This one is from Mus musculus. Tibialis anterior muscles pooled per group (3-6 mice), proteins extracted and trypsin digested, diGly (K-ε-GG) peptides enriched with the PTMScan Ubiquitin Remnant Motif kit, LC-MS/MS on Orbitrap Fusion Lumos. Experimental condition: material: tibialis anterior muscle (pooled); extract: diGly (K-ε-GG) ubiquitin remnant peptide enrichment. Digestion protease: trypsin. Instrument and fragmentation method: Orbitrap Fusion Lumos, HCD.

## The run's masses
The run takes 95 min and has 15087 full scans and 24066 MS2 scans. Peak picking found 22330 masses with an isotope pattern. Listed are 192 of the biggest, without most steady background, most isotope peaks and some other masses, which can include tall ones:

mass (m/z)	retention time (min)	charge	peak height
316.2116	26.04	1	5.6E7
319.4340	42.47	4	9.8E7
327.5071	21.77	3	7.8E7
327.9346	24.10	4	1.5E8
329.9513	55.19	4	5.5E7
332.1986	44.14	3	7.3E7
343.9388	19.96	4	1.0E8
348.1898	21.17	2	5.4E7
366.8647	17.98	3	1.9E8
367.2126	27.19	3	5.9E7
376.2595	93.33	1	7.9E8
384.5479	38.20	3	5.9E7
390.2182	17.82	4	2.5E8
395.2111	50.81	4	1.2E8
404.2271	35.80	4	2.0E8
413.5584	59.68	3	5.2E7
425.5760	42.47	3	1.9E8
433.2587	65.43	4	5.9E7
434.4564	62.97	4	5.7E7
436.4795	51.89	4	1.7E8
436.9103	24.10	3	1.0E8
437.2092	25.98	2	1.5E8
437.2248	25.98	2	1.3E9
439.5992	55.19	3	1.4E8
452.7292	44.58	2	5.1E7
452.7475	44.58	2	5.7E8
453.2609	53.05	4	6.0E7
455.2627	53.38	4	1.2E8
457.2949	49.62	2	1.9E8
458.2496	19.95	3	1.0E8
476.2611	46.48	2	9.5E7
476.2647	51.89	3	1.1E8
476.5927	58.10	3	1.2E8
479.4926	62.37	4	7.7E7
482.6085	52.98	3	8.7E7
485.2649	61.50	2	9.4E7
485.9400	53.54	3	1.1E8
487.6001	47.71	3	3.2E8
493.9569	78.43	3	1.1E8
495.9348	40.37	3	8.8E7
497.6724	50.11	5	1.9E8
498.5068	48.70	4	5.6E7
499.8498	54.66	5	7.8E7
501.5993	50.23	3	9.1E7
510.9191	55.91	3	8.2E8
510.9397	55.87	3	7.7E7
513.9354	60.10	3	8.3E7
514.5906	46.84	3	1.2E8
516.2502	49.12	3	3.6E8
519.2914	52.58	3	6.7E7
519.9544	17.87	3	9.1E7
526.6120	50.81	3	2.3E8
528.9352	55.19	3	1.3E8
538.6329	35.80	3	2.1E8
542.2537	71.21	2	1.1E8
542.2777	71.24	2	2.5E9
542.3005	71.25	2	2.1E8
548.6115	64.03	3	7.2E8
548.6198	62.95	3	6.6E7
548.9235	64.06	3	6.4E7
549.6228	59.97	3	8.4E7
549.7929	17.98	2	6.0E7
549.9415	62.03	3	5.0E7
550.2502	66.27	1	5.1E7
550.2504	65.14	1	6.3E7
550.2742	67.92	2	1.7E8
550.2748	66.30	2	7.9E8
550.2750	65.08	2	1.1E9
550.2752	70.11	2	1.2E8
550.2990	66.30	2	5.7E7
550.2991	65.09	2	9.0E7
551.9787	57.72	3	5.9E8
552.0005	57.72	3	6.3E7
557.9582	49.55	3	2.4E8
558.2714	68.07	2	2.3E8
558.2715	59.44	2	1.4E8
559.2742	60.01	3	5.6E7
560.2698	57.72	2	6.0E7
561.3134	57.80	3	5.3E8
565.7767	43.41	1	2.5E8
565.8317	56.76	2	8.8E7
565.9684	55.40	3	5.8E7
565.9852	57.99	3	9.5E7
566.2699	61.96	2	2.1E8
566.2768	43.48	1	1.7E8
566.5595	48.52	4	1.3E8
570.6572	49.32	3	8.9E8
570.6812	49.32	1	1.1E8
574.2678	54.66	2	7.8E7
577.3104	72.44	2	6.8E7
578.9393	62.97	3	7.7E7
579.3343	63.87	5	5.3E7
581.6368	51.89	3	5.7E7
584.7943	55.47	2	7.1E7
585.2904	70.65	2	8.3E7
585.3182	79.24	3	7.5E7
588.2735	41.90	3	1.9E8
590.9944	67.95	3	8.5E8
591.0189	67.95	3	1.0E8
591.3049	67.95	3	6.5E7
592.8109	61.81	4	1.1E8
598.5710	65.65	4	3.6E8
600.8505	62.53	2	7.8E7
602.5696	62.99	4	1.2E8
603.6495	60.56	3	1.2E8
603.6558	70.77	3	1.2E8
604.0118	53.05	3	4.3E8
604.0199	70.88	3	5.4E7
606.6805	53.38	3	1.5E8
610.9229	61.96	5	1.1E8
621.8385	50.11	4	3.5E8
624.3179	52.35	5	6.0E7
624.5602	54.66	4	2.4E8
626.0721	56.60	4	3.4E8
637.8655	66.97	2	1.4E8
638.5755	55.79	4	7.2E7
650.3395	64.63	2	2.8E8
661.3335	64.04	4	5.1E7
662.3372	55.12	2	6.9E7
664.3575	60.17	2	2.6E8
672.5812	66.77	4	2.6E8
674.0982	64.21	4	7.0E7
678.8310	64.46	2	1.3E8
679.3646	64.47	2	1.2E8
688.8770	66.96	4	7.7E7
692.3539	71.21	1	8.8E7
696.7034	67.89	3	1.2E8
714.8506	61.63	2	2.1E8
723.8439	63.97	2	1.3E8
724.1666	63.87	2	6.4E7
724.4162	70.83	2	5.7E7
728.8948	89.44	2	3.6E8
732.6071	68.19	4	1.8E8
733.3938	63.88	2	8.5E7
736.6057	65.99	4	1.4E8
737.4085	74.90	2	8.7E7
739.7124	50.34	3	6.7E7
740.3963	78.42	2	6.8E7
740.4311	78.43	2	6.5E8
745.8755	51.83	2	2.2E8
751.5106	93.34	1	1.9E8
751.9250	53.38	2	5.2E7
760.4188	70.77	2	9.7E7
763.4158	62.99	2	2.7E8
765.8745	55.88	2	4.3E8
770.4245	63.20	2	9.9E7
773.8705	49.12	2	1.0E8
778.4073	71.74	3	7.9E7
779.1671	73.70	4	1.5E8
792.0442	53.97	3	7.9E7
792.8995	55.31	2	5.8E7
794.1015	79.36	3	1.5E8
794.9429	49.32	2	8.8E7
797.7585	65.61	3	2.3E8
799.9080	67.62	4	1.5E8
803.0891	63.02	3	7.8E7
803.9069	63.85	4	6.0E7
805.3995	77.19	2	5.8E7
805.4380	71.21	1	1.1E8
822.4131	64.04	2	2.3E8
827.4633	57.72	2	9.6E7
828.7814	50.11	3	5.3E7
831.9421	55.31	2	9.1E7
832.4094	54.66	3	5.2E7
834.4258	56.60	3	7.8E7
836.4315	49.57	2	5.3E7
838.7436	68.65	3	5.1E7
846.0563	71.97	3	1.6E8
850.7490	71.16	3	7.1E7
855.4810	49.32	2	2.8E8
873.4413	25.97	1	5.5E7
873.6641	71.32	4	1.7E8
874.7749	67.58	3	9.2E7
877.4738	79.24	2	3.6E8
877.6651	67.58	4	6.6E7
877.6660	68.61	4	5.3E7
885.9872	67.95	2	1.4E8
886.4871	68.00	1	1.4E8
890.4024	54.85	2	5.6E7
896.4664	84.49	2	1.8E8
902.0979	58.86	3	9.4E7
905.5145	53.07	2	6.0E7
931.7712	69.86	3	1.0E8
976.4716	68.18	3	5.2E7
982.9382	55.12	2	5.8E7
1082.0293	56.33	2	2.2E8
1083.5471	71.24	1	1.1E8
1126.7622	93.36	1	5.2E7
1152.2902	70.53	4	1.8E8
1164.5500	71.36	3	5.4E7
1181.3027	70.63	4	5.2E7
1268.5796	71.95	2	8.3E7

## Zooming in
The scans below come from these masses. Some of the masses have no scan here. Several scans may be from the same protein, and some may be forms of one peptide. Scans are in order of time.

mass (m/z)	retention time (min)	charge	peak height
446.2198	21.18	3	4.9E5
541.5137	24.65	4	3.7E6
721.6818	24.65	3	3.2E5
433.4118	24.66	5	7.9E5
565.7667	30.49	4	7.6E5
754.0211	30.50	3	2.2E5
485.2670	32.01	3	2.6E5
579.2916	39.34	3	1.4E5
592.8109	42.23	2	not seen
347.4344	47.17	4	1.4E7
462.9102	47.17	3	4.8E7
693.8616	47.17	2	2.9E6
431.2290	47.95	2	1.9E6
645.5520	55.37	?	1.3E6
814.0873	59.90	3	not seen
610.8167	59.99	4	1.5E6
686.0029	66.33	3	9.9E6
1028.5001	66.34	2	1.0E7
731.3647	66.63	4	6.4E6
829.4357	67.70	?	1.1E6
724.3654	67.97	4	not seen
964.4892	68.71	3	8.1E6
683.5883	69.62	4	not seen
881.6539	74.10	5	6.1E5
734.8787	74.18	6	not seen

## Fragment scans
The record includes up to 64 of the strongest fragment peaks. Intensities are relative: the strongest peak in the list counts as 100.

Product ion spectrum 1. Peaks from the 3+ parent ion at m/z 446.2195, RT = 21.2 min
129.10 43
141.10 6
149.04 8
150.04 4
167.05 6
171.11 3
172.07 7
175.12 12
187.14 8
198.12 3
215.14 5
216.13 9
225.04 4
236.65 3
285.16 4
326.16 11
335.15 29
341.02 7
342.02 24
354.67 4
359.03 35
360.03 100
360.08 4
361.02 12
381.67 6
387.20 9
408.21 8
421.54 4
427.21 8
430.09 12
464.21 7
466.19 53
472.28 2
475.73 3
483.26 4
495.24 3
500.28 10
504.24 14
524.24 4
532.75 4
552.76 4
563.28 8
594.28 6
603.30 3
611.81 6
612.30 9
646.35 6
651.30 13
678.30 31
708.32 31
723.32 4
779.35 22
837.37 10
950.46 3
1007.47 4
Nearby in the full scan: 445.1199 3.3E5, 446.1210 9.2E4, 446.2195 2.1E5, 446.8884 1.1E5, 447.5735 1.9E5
ID: SKGNLEK[+114.0429]MC[+57.0215]R 99%
Source protein: Myosin-1 (Myh1, Q5SX40)
Fragment annotation:
175.12 → y1
335.15 → y2
466.19 → y3
708.32 → y4
354.67 → y4++
837.37 → y5
475.73 → y6++
532.75 → y7++
216.13 → b2
387.20 → b4
500.28 → b5
524.24 → y7-NH3++
198.12 → b2-H2O
483.26 → b5-NH3
612.30 → b6-NH3
472.28 → a5
285.16 → int(GNL)
Probable co-eluting peptide: ITDVSSDR (2+, m/z 446.72): b2 215.14, y4 464.21, y5 563.28, b6 603.30, y6 678.30, y7 779.35

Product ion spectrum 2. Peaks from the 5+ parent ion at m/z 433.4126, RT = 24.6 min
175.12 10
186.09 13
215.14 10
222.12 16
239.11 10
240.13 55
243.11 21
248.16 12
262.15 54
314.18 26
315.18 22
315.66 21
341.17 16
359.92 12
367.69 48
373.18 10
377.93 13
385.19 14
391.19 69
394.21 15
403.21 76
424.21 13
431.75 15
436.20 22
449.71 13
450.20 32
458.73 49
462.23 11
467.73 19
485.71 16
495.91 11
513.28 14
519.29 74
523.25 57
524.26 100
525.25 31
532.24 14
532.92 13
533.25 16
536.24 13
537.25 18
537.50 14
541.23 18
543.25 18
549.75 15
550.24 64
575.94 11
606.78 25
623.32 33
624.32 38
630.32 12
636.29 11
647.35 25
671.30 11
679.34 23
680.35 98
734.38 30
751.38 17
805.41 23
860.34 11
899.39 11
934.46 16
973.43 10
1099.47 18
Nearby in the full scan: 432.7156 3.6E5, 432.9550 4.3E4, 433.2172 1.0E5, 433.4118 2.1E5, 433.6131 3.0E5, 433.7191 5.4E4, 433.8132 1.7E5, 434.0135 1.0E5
ID: QKYEETHAELEASQKESR 99%
Source protein: Myosin-1 (Myh1, Q5SX40)
Fragment annotation:
175.12 → y1
262.15 → y2
391.19 → y3
519.29 → y4
647.35 → y5
734.38 → y6
367.69 → y6++
805.41 → y7
403.21 → y7++
934.46 → y8
467.73 → y8++
624.32 → y11++
462.23 → y12+++
495.91 → y13+++
636.29 → y16+++
373.18 → y3-H2O
630.32 → y5-NH3
315.66 → y5-NH3++
394.21 → y7-H2O++
458.73 → y8-H2O++
240.13 → b2-NH3
532.24 → b4-NH3
899.39 → b7-NH3
485.71 → b8-NH3++
1099.47 → b9-NH3
549.75 → b9-H2O++
550.24 → b9-NH3++
606.78 → b10-NH3++
671.30 → b11-NH3++
239.11 → int(TH)
Probable co-eluting peptide: GGAGVGSMTK (2+, m/z 432.72): b3 186.09, b4 243.11, y2 248.16, y5 523.25, y7 679.34

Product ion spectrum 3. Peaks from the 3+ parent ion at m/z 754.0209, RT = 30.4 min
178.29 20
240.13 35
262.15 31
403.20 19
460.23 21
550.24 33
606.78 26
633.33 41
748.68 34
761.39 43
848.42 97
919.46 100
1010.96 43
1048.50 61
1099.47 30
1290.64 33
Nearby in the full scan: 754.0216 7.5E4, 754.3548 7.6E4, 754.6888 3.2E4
ID: [-17.0265]-QKYEETHAELEASQK[+114.0429]ESR 99%
Source protein: Myosin-1 (Myh1, Q5SX40)
Fragment annotation:
262.15 → y2
633.33 → y4
761.39 → y5
848.42 → y6
919.46 → y7
460.23 → y7++
1048.50 → y8
1290.64 → y10
1010.96 → y16++
240.13 → b2
403.20 → b3
1099.47 → b9
550.24 → b9++
606.78 → b10++

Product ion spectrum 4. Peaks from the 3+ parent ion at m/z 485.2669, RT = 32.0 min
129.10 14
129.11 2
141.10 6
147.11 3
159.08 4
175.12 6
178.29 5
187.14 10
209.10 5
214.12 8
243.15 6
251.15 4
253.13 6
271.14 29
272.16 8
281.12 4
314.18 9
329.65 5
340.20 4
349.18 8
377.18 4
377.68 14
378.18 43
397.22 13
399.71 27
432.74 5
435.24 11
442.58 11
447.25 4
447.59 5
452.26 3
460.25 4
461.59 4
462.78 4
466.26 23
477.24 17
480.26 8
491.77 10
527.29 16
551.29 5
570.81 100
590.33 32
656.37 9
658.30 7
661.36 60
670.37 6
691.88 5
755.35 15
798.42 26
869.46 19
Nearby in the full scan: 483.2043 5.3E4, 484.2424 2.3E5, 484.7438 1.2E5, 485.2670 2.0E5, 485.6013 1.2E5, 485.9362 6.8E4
ID: AK[+114.0429]SALAHALQSSR 99%
Source protein: Myosin-1 (Myh1, Q5SX40)
Fragment annotation:
175.12 → y1
349.18 → y3
477.24 → y4
590.33 → y5
661.36 → y6
798.42 → y7
399.71 → y7++
869.46 → y8
435.24 → y8++
491.77 → y9++
527.29 → y10++
570.81 → y11++
691.88 → y12++
461.59 → y12+++
314.18 → b2
656.37 → b6
397.22 → b7++
432.74 → b8++
159.08 → int(SA)
209.10 → int(AH)
272.16 → int(SAL)

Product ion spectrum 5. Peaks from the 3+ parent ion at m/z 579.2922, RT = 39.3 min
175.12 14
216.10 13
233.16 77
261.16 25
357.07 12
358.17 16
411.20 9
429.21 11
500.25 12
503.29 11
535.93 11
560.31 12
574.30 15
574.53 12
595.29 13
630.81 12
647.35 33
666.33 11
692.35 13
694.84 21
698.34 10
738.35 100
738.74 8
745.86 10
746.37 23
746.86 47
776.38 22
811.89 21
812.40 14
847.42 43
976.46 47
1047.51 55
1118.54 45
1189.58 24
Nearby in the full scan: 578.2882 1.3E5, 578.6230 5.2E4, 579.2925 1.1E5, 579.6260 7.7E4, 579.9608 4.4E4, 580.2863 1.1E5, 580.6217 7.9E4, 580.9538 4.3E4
ID: LFSGAAAAAEAESGGGGGKK 99%
Source protein: Myosin-1 (Myh1, Q5SX40)
Fragment annotation:
503.29 → y6
560.31 → y7
647.35 → y8
776.38 → y9
847.42 → y10
976.46 → y11
1047.51 → y12
1118.54 → y13
1189.58 → y14
595.29 → y14++
630.81 → y15++
666.33 → y16++
694.84 → y17++
738.35 → y18++
811.89 → y19++
261.16 → b2
233.16 → a2
216.10 → int(SGA)

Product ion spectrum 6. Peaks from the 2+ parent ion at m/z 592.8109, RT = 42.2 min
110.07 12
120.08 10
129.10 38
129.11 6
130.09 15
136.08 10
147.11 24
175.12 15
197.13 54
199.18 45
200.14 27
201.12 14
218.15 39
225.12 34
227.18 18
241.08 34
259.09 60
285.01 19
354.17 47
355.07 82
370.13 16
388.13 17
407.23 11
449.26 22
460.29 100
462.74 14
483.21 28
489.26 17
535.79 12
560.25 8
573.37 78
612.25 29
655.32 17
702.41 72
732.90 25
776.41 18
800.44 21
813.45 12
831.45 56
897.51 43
ID: [-17.0265]-QLEEEIK[+114.0429]AK 99%
Source protein: Myosin-1 (Myh1, Q5SX40)
Fragment annotation:
147.11 → y1
218.15 → y2
460.29 → y3
573.37 → y4
702.41 → y5
831.45 → y6
225.12 → b2
354.17 → b3
483.21 → b4
612.25 → b5
129.10 → y1-H2O
130.09 → y1-NH3
200.14 → y2-H2O
201.12 → y2-NH3
813.45 → y6-H2O
407.23 → y6-H2O++
197.13 → a2
241.08 → int(EE-H2O)
259.09 → int(EE)
370.13 → int(EEE-H2O)
388.13 → int(EEE)

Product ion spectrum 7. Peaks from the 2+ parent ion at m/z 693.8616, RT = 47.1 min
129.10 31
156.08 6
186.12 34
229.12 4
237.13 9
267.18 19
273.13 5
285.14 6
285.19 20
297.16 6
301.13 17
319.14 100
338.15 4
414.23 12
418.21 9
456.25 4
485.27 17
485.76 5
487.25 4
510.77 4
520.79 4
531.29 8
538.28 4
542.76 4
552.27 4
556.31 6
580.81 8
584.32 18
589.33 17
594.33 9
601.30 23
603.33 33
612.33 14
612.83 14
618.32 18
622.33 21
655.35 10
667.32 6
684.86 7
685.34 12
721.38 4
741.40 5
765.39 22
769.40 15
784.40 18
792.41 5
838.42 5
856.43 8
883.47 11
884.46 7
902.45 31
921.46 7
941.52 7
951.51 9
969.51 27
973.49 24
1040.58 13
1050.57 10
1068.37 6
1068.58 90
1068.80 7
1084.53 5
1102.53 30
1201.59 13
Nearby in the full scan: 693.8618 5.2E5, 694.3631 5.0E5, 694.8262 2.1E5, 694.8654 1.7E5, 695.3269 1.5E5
ID: GKVEAHFSLVHY 99%
Source protein: Myosin-1 (Myh1, Q5SX40)
Fragment annotation:
319.14 → y2
418.21 → y3
531.29 → y4
618.32 → y5
765.39 → y6
902.45 → y7
973.49 → y8
487.25 → y8++
1102.53 → y9
1201.59 → y10
601.30 → y10++
186.12 → b2
285.19 → b3
414.23 → b4
485.27 → b5
622.33 → b6
769.40 → b7
856.43 → b8
969.51 → b9
1068.58 → b10
603.33 → b11++
301.13 → y2-H2O
1084.53 → y9-H2O
542.76 → y9-H2O++
267.18 → b3-H2O
838.42 → b8-H2O
951.51 → b9-H2O
1050.57 → b10-H2O
594.33 → a6
741.40 → a7
941.52 → a9
1040.58 → a10
684.86 → precursor-H2O++
685.34 → precursor-NH3++
229.12 → int(VE)
237.13 → int(VH)
338.15 → int(EAH)

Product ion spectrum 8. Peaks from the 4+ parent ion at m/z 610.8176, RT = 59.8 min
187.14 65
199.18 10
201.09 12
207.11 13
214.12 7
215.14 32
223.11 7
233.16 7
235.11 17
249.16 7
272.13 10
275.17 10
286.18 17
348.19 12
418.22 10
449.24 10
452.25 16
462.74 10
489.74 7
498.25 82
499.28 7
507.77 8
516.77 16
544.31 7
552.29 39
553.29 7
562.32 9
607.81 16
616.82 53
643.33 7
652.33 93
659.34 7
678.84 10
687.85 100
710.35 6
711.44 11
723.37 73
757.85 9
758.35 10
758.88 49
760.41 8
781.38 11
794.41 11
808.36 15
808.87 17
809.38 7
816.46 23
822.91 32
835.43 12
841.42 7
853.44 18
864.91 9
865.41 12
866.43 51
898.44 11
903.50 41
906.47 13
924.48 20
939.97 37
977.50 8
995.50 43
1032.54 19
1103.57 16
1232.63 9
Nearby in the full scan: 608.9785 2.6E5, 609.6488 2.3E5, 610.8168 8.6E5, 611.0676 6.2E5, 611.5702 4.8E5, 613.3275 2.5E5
ID: TLAYLFSGAAAAAEAESGGGGGKKGAK 99%
Source protein: Myosin-1 (Myh1, Q5SX40)
Fragment annotation:
275.17 → y3
816.46 → y10
903.50 → y11
452.25 → y11++
1032.54 → y12
516.77 → y12++
1103.57 → y13
552.29 → y13++
1232.63 → y14
616.82 → y14++
652.33 → y15++
687.85 → y16++
723.37 → y17++
758.88 → y18++
794.41 → y19++
822.91 → y20++
866.43 → y21++
939.97 → y22++
215.14 → b2
286.18 → b3
449.24 → b4
562.32 → b5
853.44 → b8
924.48 → b9
507.77 → y12-H2O++
607.81 → y14-H2O++
643.33 → y15-H2O++
678.84 → y16-H2O++
544.31 → b5-H2O
835.43 → b8-H2O
906.47 → b9-H2O
977.50 → b10-H2O
187.14 → a2
201.09 → int(AE)
207.11 → int(AY-CO)
214.12 → int(AAA)
235.11 → int(AY)
272.13 → int(AAE)
348.19 → int(LAY)

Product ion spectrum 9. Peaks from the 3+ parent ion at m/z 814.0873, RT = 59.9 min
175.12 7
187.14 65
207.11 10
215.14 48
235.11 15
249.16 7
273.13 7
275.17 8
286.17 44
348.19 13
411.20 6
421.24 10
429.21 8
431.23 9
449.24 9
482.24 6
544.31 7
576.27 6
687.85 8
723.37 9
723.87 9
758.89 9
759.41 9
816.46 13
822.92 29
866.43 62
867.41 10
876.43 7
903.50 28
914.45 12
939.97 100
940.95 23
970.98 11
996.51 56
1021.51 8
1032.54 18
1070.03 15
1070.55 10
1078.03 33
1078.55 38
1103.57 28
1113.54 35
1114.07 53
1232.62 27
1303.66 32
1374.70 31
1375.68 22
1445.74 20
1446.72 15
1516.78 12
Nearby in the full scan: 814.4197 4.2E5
Same neutral mass as scan 8, at another charge and at about the same time. Shared peaks include scan 8's y13, y14, y16++, y17++, y18++, y20++, y21++ and y22++.
ID: TLAYLFSGAAAAAEAESGGGGGKKGAK 99%
Source protein: Myosin-1 (Myh1, Q5SX40)
Fragment annotation:
275.17 → y3
816.46 → y10
903.50 → y11
1032.54 → y12
1103.57 → y13
1232.62 → y14
1303.66 → y15
1374.70 → y16
687.85 → y16++
1445.74 → y17
723.37 → y17++
1516.78 → y18
758.89 → y18++
822.92 → y20++
866.43 → y21++
939.97 → y22++
996.51 → y23++
1078.03 → y24++
1113.54 → y25++
215.14 → b2
286.17 → b3
449.24 → b4
431.23 → b4-H2O
544.31 → b5-H2O
187.14 → a2
421.24 → a4
207.11 → int(AY-CO)
235.11 → int(AY)
348.19 → int(LAY)
723.87 → y17++ isotope

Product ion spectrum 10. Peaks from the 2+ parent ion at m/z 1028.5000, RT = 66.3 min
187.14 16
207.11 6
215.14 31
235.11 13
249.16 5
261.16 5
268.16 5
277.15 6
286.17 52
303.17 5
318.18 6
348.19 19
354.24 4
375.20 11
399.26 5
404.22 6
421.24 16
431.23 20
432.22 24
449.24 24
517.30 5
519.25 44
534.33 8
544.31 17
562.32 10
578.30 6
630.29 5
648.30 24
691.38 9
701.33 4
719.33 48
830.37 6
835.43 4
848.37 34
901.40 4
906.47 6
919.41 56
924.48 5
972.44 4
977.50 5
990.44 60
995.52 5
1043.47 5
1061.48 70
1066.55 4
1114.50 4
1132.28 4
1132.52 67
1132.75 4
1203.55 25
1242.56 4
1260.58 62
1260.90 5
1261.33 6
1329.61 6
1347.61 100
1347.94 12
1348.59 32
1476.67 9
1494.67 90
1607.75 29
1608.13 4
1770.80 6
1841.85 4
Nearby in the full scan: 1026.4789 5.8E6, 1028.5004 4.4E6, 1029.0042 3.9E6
Compared with scan 9, the neutral mass is about 384.25 Da lighter. Shared peaks include that scan's b2, b3 and b4. Shifted by that mass: that scan's y10 to 432.22 (y6 here), y11 to 519.25 (y7 here), y13 to 719.33 (y9 here), y14 to 848.37 (y10 here), y15 to 919.41 (y11 here).
ID: TLAYLFSGAAAAAEAESGGGGGK 99%
Source protein: Myosin-1 (Myh1, Q5SX40)
Fragment annotation:
261.16 → y3
318.18 → y4
375.20 → y5
432.22 → y6
519.25 → y7
648.30 → y8
719.33 → y9
848.37 → y10
919.41 → y11
990.44 → y12
1061.48 → y13
1132.52 → y14
1203.55 → y15
1260.58 → y16
1347.61 → y17
1494.67 → y18
1607.75 → y19
1770.80 → y20
1841.85 → y21
215.14 → b2
286.17 → b3
449.24 → b4
562.32 → b5
924.48 → b9
995.52 → b10
1066.55 → b11
630.29 → y8-H2O
701.33 → y9-H2O
830.37 → y10-H2O
901.40 → y11-H2O
972.44 → y12-H2O
1043.47 → y13-H2O
1114.50 → y14-H2O
1242.56 → y16-H2O
1329.61 → y17-H2O
1476.67 → y18-H2O
268.16 → b3-H2O
431.23 → b4-H2O
544.31 → b5-H2O
691.38 → b6-H2O
835.43 → b8-H2O
906.47 → b9-H2O
977.50 → b10-H2O
187.14 → a2
421.24 → a4
534.33 → a5
207.11 → int(AY-CO)
235.11 → int(AY)
249.16 → int(YL-CO)
277.15 → int(YL)
348.19 → int(LAY)

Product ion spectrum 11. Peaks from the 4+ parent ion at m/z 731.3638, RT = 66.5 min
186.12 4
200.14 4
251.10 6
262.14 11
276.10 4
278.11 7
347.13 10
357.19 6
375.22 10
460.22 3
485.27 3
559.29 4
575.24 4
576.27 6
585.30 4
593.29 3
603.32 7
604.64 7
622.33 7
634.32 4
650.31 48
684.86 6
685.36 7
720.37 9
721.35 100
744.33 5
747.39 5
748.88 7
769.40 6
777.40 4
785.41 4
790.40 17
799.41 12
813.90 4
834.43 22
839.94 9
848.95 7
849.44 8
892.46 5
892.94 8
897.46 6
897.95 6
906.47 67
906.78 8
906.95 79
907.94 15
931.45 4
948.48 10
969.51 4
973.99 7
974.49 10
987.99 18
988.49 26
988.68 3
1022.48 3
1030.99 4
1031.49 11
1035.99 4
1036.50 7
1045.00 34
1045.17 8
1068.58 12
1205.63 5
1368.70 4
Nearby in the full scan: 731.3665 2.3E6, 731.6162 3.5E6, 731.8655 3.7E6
Against scan 7, this peptide measures about 1535.72 Da heavier. Shared peaks include that scan's b2, b5, b6, b7, b9, b10 and b11++.
ID: GKVEAHFSLVHYAGTVDYNIAGW[+31.9898]LDK 90%
Source protein: Myosin-1 (Myh1, Q5SX40)
Fragment annotation:
262.14 → y2
375.22 → y3
593.29 → y4
650.31 → y5
721.35 → y6
834.43 → y7
948.48 → y8
186.12 → b2
485.27 → b5
622.33 → b6
769.40 → b7
969.51 → b9
1068.58 → b10
1205.63 → b11
603.32 → b11++
1368.70 → b12
684.86 → b12++
720.37 → b13++
748.88 → b14++
799.41 → b15++
848.95 → b16++
906.47 → b17++
604.64 → b17+++
987.99 → b18++
1045.00 → b19++
777.40 → b22+++
576.27 → y4-NH3
931.45 → y8-NH3
790.40 → b15-H2O++
839.94 → b16-H2O++
897.46 → b17-H2O++
897.95 → b17-NH3++
1035.99 → b19-H2O++
1036.50 → b19-NH3++
276.10 → int(GW[+31.9898])
278.11 → int(YN)
347.13 → int(AGW[+31.9898])
460.22 → int(IAGW[+31.9898])
685.36 → b12++ isotope
849.44 → b16++ isotope
988.49 → b18++ isotope

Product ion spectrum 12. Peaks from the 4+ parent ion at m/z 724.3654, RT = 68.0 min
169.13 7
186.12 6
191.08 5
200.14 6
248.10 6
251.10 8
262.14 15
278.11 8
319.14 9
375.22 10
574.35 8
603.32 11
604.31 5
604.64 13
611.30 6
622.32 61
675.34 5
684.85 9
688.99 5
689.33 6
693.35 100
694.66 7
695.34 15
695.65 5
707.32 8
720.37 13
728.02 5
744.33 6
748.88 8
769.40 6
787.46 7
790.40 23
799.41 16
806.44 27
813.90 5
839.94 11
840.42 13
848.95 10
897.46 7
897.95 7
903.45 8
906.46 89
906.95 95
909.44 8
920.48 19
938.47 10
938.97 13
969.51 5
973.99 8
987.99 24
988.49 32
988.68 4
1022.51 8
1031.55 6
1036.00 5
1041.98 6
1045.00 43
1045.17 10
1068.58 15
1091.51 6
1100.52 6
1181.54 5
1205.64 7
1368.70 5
Compared with scan 11, this peptide measures about 27.99 Da lighter. Recurring here: that scan's b15++, b16++, b17++, b17+++, b18++, b19++, y2 and y3. Shifted by that mass: scan 11's y6 to 693.35, y7 to 806.44, y8 to 920.48.
ID: GKVEAHFSLVHYAGTVDYNIAGW[+3.9949]LDK 85%
Source protein: Myosin-1 (Myh1, Q5SX40)
Fragment annotation:
262.14 → y2
375.22 → y3
693.35 → y6
806.44 → y7
920.48 → y8
186.12 → b2
622.32 → b6
769.40 → b7
969.51 → b9
1068.58 → b10
1205.64 → b11
603.32 → b11++
1368.70 → b12
684.85 → b12++
720.37 → b13++
748.88 → b14++
799.41 → b15++
848.95 → b16++
906.46 → b17++
604.64 → b17+++
987.99 → b18++
1045.00 → b19++
675.34 → y6-H2O
903.45 → y8-NH3
1181.54 → y10-NH3
604.31 → b6-H2O
790.40 → b15-H2O++
839.94 → b16-H2O++
840.42 → b16-NH3++
897.46 → b17-H2O++
897.95 → b17-NH3++
1036.00 → b19-H2O++
248.10 → int(GW[+3.9949])
278.11 → int(YN)
319.14 → int(AGW[+3.9949])
988.49 → b18++ isotope

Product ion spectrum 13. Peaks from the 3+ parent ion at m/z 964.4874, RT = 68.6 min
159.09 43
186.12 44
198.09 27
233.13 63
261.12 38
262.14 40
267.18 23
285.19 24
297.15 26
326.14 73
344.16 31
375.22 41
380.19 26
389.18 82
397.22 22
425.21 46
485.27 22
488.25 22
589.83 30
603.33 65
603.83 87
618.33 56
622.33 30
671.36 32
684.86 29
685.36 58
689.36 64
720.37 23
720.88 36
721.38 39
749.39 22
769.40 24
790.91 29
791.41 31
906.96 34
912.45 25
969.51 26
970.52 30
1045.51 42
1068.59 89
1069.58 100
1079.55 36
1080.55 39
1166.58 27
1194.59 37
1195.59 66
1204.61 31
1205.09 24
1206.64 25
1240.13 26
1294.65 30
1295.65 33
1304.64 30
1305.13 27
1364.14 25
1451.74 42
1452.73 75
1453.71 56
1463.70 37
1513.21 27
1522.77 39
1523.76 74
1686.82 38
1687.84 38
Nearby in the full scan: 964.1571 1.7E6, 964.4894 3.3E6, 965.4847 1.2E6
ID: unassigned

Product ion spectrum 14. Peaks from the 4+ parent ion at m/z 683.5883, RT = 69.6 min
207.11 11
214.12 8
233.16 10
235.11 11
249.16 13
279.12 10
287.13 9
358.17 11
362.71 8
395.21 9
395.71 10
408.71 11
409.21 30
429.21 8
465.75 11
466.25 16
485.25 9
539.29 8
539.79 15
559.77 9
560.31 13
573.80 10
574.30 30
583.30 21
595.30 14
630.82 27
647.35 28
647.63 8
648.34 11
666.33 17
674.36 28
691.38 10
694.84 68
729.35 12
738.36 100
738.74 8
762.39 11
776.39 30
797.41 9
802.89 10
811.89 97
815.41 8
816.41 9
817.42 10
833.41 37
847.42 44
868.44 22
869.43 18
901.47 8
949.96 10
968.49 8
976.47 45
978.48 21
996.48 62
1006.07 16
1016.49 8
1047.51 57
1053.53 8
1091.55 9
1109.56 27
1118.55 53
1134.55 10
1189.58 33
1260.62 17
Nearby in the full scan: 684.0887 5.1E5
Relative to scan 5, the neutral mass is about 995.47 Da heavier. The peaks in common include scan 5's y12, y13, y14, y14++, y16++, y17++, y18++ and y19++.
ID: SSMK[+114.0429]TLAYLFSGAAAAAEAESGGGGGKK 99%
Source protein: Myosin-1 (Myh1, Q5SX40)
Fragment annotation:
560.31 → y7
647.35 → y8
776.39 → y9
847.42 → y10
976.47 → y11
1047.51 → y12
1118.55 → y13
559.77 → y13++
1189.58 → y14
595.30 → y14++
1260.62 → y15
666.33 → y16++
694.84 → y17++
738.36 → y18++
811.89 → y19++
868.44 → y20++
949.96 → y21++
762.39 → b6
833.41 → b7
996.48 → b8
1109.56 → b9
978.48 → b19++
729.35 → y18-H2O++
802.89 → y19-H2O++
815.41 → b7-H2O
1091.55 → b9-H2O
869.43 → b17-H2O++
207.11 → int(AY-CO)
214.12 → int(AAA)
235.11 → int(AY)
287.13 → int(SGAA)

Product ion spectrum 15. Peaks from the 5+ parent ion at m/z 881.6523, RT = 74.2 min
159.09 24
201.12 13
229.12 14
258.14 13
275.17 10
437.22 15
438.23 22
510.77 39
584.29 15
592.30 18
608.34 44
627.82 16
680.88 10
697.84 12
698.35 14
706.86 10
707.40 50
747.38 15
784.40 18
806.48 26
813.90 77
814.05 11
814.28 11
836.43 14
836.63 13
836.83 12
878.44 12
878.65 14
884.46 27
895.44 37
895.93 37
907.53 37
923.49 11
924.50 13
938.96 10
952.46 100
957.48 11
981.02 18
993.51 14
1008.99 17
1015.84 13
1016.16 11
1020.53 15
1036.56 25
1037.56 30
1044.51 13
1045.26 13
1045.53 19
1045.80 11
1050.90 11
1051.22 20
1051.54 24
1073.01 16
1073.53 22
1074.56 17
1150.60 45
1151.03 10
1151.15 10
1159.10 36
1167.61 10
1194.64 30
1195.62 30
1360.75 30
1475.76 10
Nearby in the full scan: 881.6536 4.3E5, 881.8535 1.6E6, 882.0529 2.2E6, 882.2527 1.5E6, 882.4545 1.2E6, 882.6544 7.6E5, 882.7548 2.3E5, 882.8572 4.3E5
ID: VEAHFSLVHYAGTVDYNIAGWLDKNKDPLNETVVGLYQK 99%
Source protein: Myosin-1 (Myh1, Q5SX40)
Fragment annotation:
275.17 → y2
438.23 → y3
608.34 → y5
707.40 → y6
806.48 → y7
907.53 → y8
1036.56 → y9
1150.60 → y10
1360.75 → y12
680.88 → y12++
1475.76 → y13
923.49 → y16++
981.02 → y17++
1037.56 → y18++
1159.10 → y20++
1194.64 → y21++
1074.56 → y29+++
229.12 → b2
437.22 → b4
584.29 → b5
784.40 → b7
1020.53 → b9
510.77 → b9++
592.30 → b10++
627.82 → b11++
706.86 → b13++
813.90 → b15++
895.44 → b16++
952.46 → b17++
1008.99 → b18++
1044.51 → b19++
1073.01 → b20++
258.14 → y2-NH3
697.84 → b13-H2O++
747.38 → b14-H2O++
201.12 → a2
159.09 → imm. W
698.35 → b13-H2O++ isotope

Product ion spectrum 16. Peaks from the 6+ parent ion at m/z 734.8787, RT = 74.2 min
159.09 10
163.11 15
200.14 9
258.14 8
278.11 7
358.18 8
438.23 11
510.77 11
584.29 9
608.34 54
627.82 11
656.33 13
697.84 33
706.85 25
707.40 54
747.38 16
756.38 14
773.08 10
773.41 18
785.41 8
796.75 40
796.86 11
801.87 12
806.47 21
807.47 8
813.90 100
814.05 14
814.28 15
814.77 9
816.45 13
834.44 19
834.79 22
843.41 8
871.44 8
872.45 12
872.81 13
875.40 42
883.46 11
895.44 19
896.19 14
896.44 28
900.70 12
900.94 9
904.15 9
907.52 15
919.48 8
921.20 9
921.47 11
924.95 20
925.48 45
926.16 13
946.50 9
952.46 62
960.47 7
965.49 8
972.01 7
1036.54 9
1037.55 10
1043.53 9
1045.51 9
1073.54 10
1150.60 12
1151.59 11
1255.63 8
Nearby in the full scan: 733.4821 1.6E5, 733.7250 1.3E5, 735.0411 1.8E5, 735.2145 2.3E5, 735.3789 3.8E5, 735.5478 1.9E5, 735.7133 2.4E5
Same neutral mass as scan 15, at another charge and at about the same time. Recurring here: that scan's b17++, y3, y5, y6, y7, y8, y10 and y18++.
ID: VEAHFSLVHYAGTVDYNIAGWLDKNKDPLNETVVGLYQK 99%
Source protein: Myosin-1 (Myh1, Q5SX40)
Fragment annotation:
438.23 → y3
608.34 → y5
707.40 → y6
806.47 → y7
907.52 → y8
1150.60 → y10
1037.55 → y18++
773.08 → y20+++
796.75 → y21+++
834.44 → y22+++
872.45 → y23+++
584.29 → b5
883.46 → b8
510.77 → b9++
627.82 → b11++
656.33 → b12++
706.85 → b13++
756.38 → b14++
813.90 → b15++
895.44 → b16++
952.46 → b17++
896.44 → b24+++
258.14 → y2-NH3
972.01 → y17-H2O++
697.84 → b13-H2O++
747.38 → b14-H2O++
278.11 → int(YN)
159.09 → imm. W
773.41 → y20+++ isotope

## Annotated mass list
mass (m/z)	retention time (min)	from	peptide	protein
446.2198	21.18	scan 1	SKGNLEK[+114.0429]MC[+57.0215]R	Myh1
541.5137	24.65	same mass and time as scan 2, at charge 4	QKYEETHAELEASQKESR	Myh1
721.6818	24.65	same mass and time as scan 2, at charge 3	QKYEETHAELEASQKESR	Myh1
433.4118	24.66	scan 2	QKYEETHAELEASQKESR	Myh1
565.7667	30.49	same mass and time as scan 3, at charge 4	[-17.0265]-QKYEETHAELEASQK[+114.0429]ESR	Myh1
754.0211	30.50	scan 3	[-17.0265]-QKYEETHAELEASQK[+114.0429]ESR	Myh1
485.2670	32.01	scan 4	AK[+114.0429]SALAHALQSSR	Myh1
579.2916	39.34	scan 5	LFSGAAAAAEAESGGGGGKK	Myh1
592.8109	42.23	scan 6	[-17.0265]-QLEEEIK[+114.0429]AK	Myh1
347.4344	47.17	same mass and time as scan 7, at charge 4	GKVEAHFSLVHY	Myh1
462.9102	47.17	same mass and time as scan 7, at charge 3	GKVEAHFSLVHY	Myh1
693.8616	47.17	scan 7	GKVEAHFSLVHY	Myh1
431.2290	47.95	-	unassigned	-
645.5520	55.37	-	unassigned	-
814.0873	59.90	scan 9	TLAYLFSGAAAAAEAESGGGGGKKGAK	Myh1
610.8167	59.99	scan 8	TLAYLFSGAAAAAEAESGGGGGKKGAK	Myh1
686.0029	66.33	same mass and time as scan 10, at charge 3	TLAYLFSGAAAAAEAESGGGGGK	Myh1
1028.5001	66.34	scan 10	TLAYLFSGAAAAAEAESGGGGGK	Myh1
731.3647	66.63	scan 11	GKVEAHFSLVHYAGTVDYNIAGW[+31.9898]LDK	Myh1
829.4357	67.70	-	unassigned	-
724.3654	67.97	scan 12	GKVEAHFSLVHYAGTVDYNIAGW[+3.9949]LDK	Myh1
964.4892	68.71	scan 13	unassigned	-
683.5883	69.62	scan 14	SSMK[+114.0429]TLAYLFSGAAAAAEAESGGGGGKK	Myh1
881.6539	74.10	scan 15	VEAHFSLVHYAGTVDYNIAGWLDKNKDPLNETVVGLYQK	Myh1
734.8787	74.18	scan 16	VEAHFSLVHYAGTVDYNIAGWLDKNKDPLNETVVGLYQK	Myh1

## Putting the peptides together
- Scans 1, 2, 3, 4, 5, 6, 7, 8, 9, 10, 11, 12, 14, 15 and 16: 11 peptides of Myosin-1 (Myh1, Q5SX40). These scans cover residues 574-645, 1248-1257, 1325-1344 and 1465-1482 of its 1942 residues.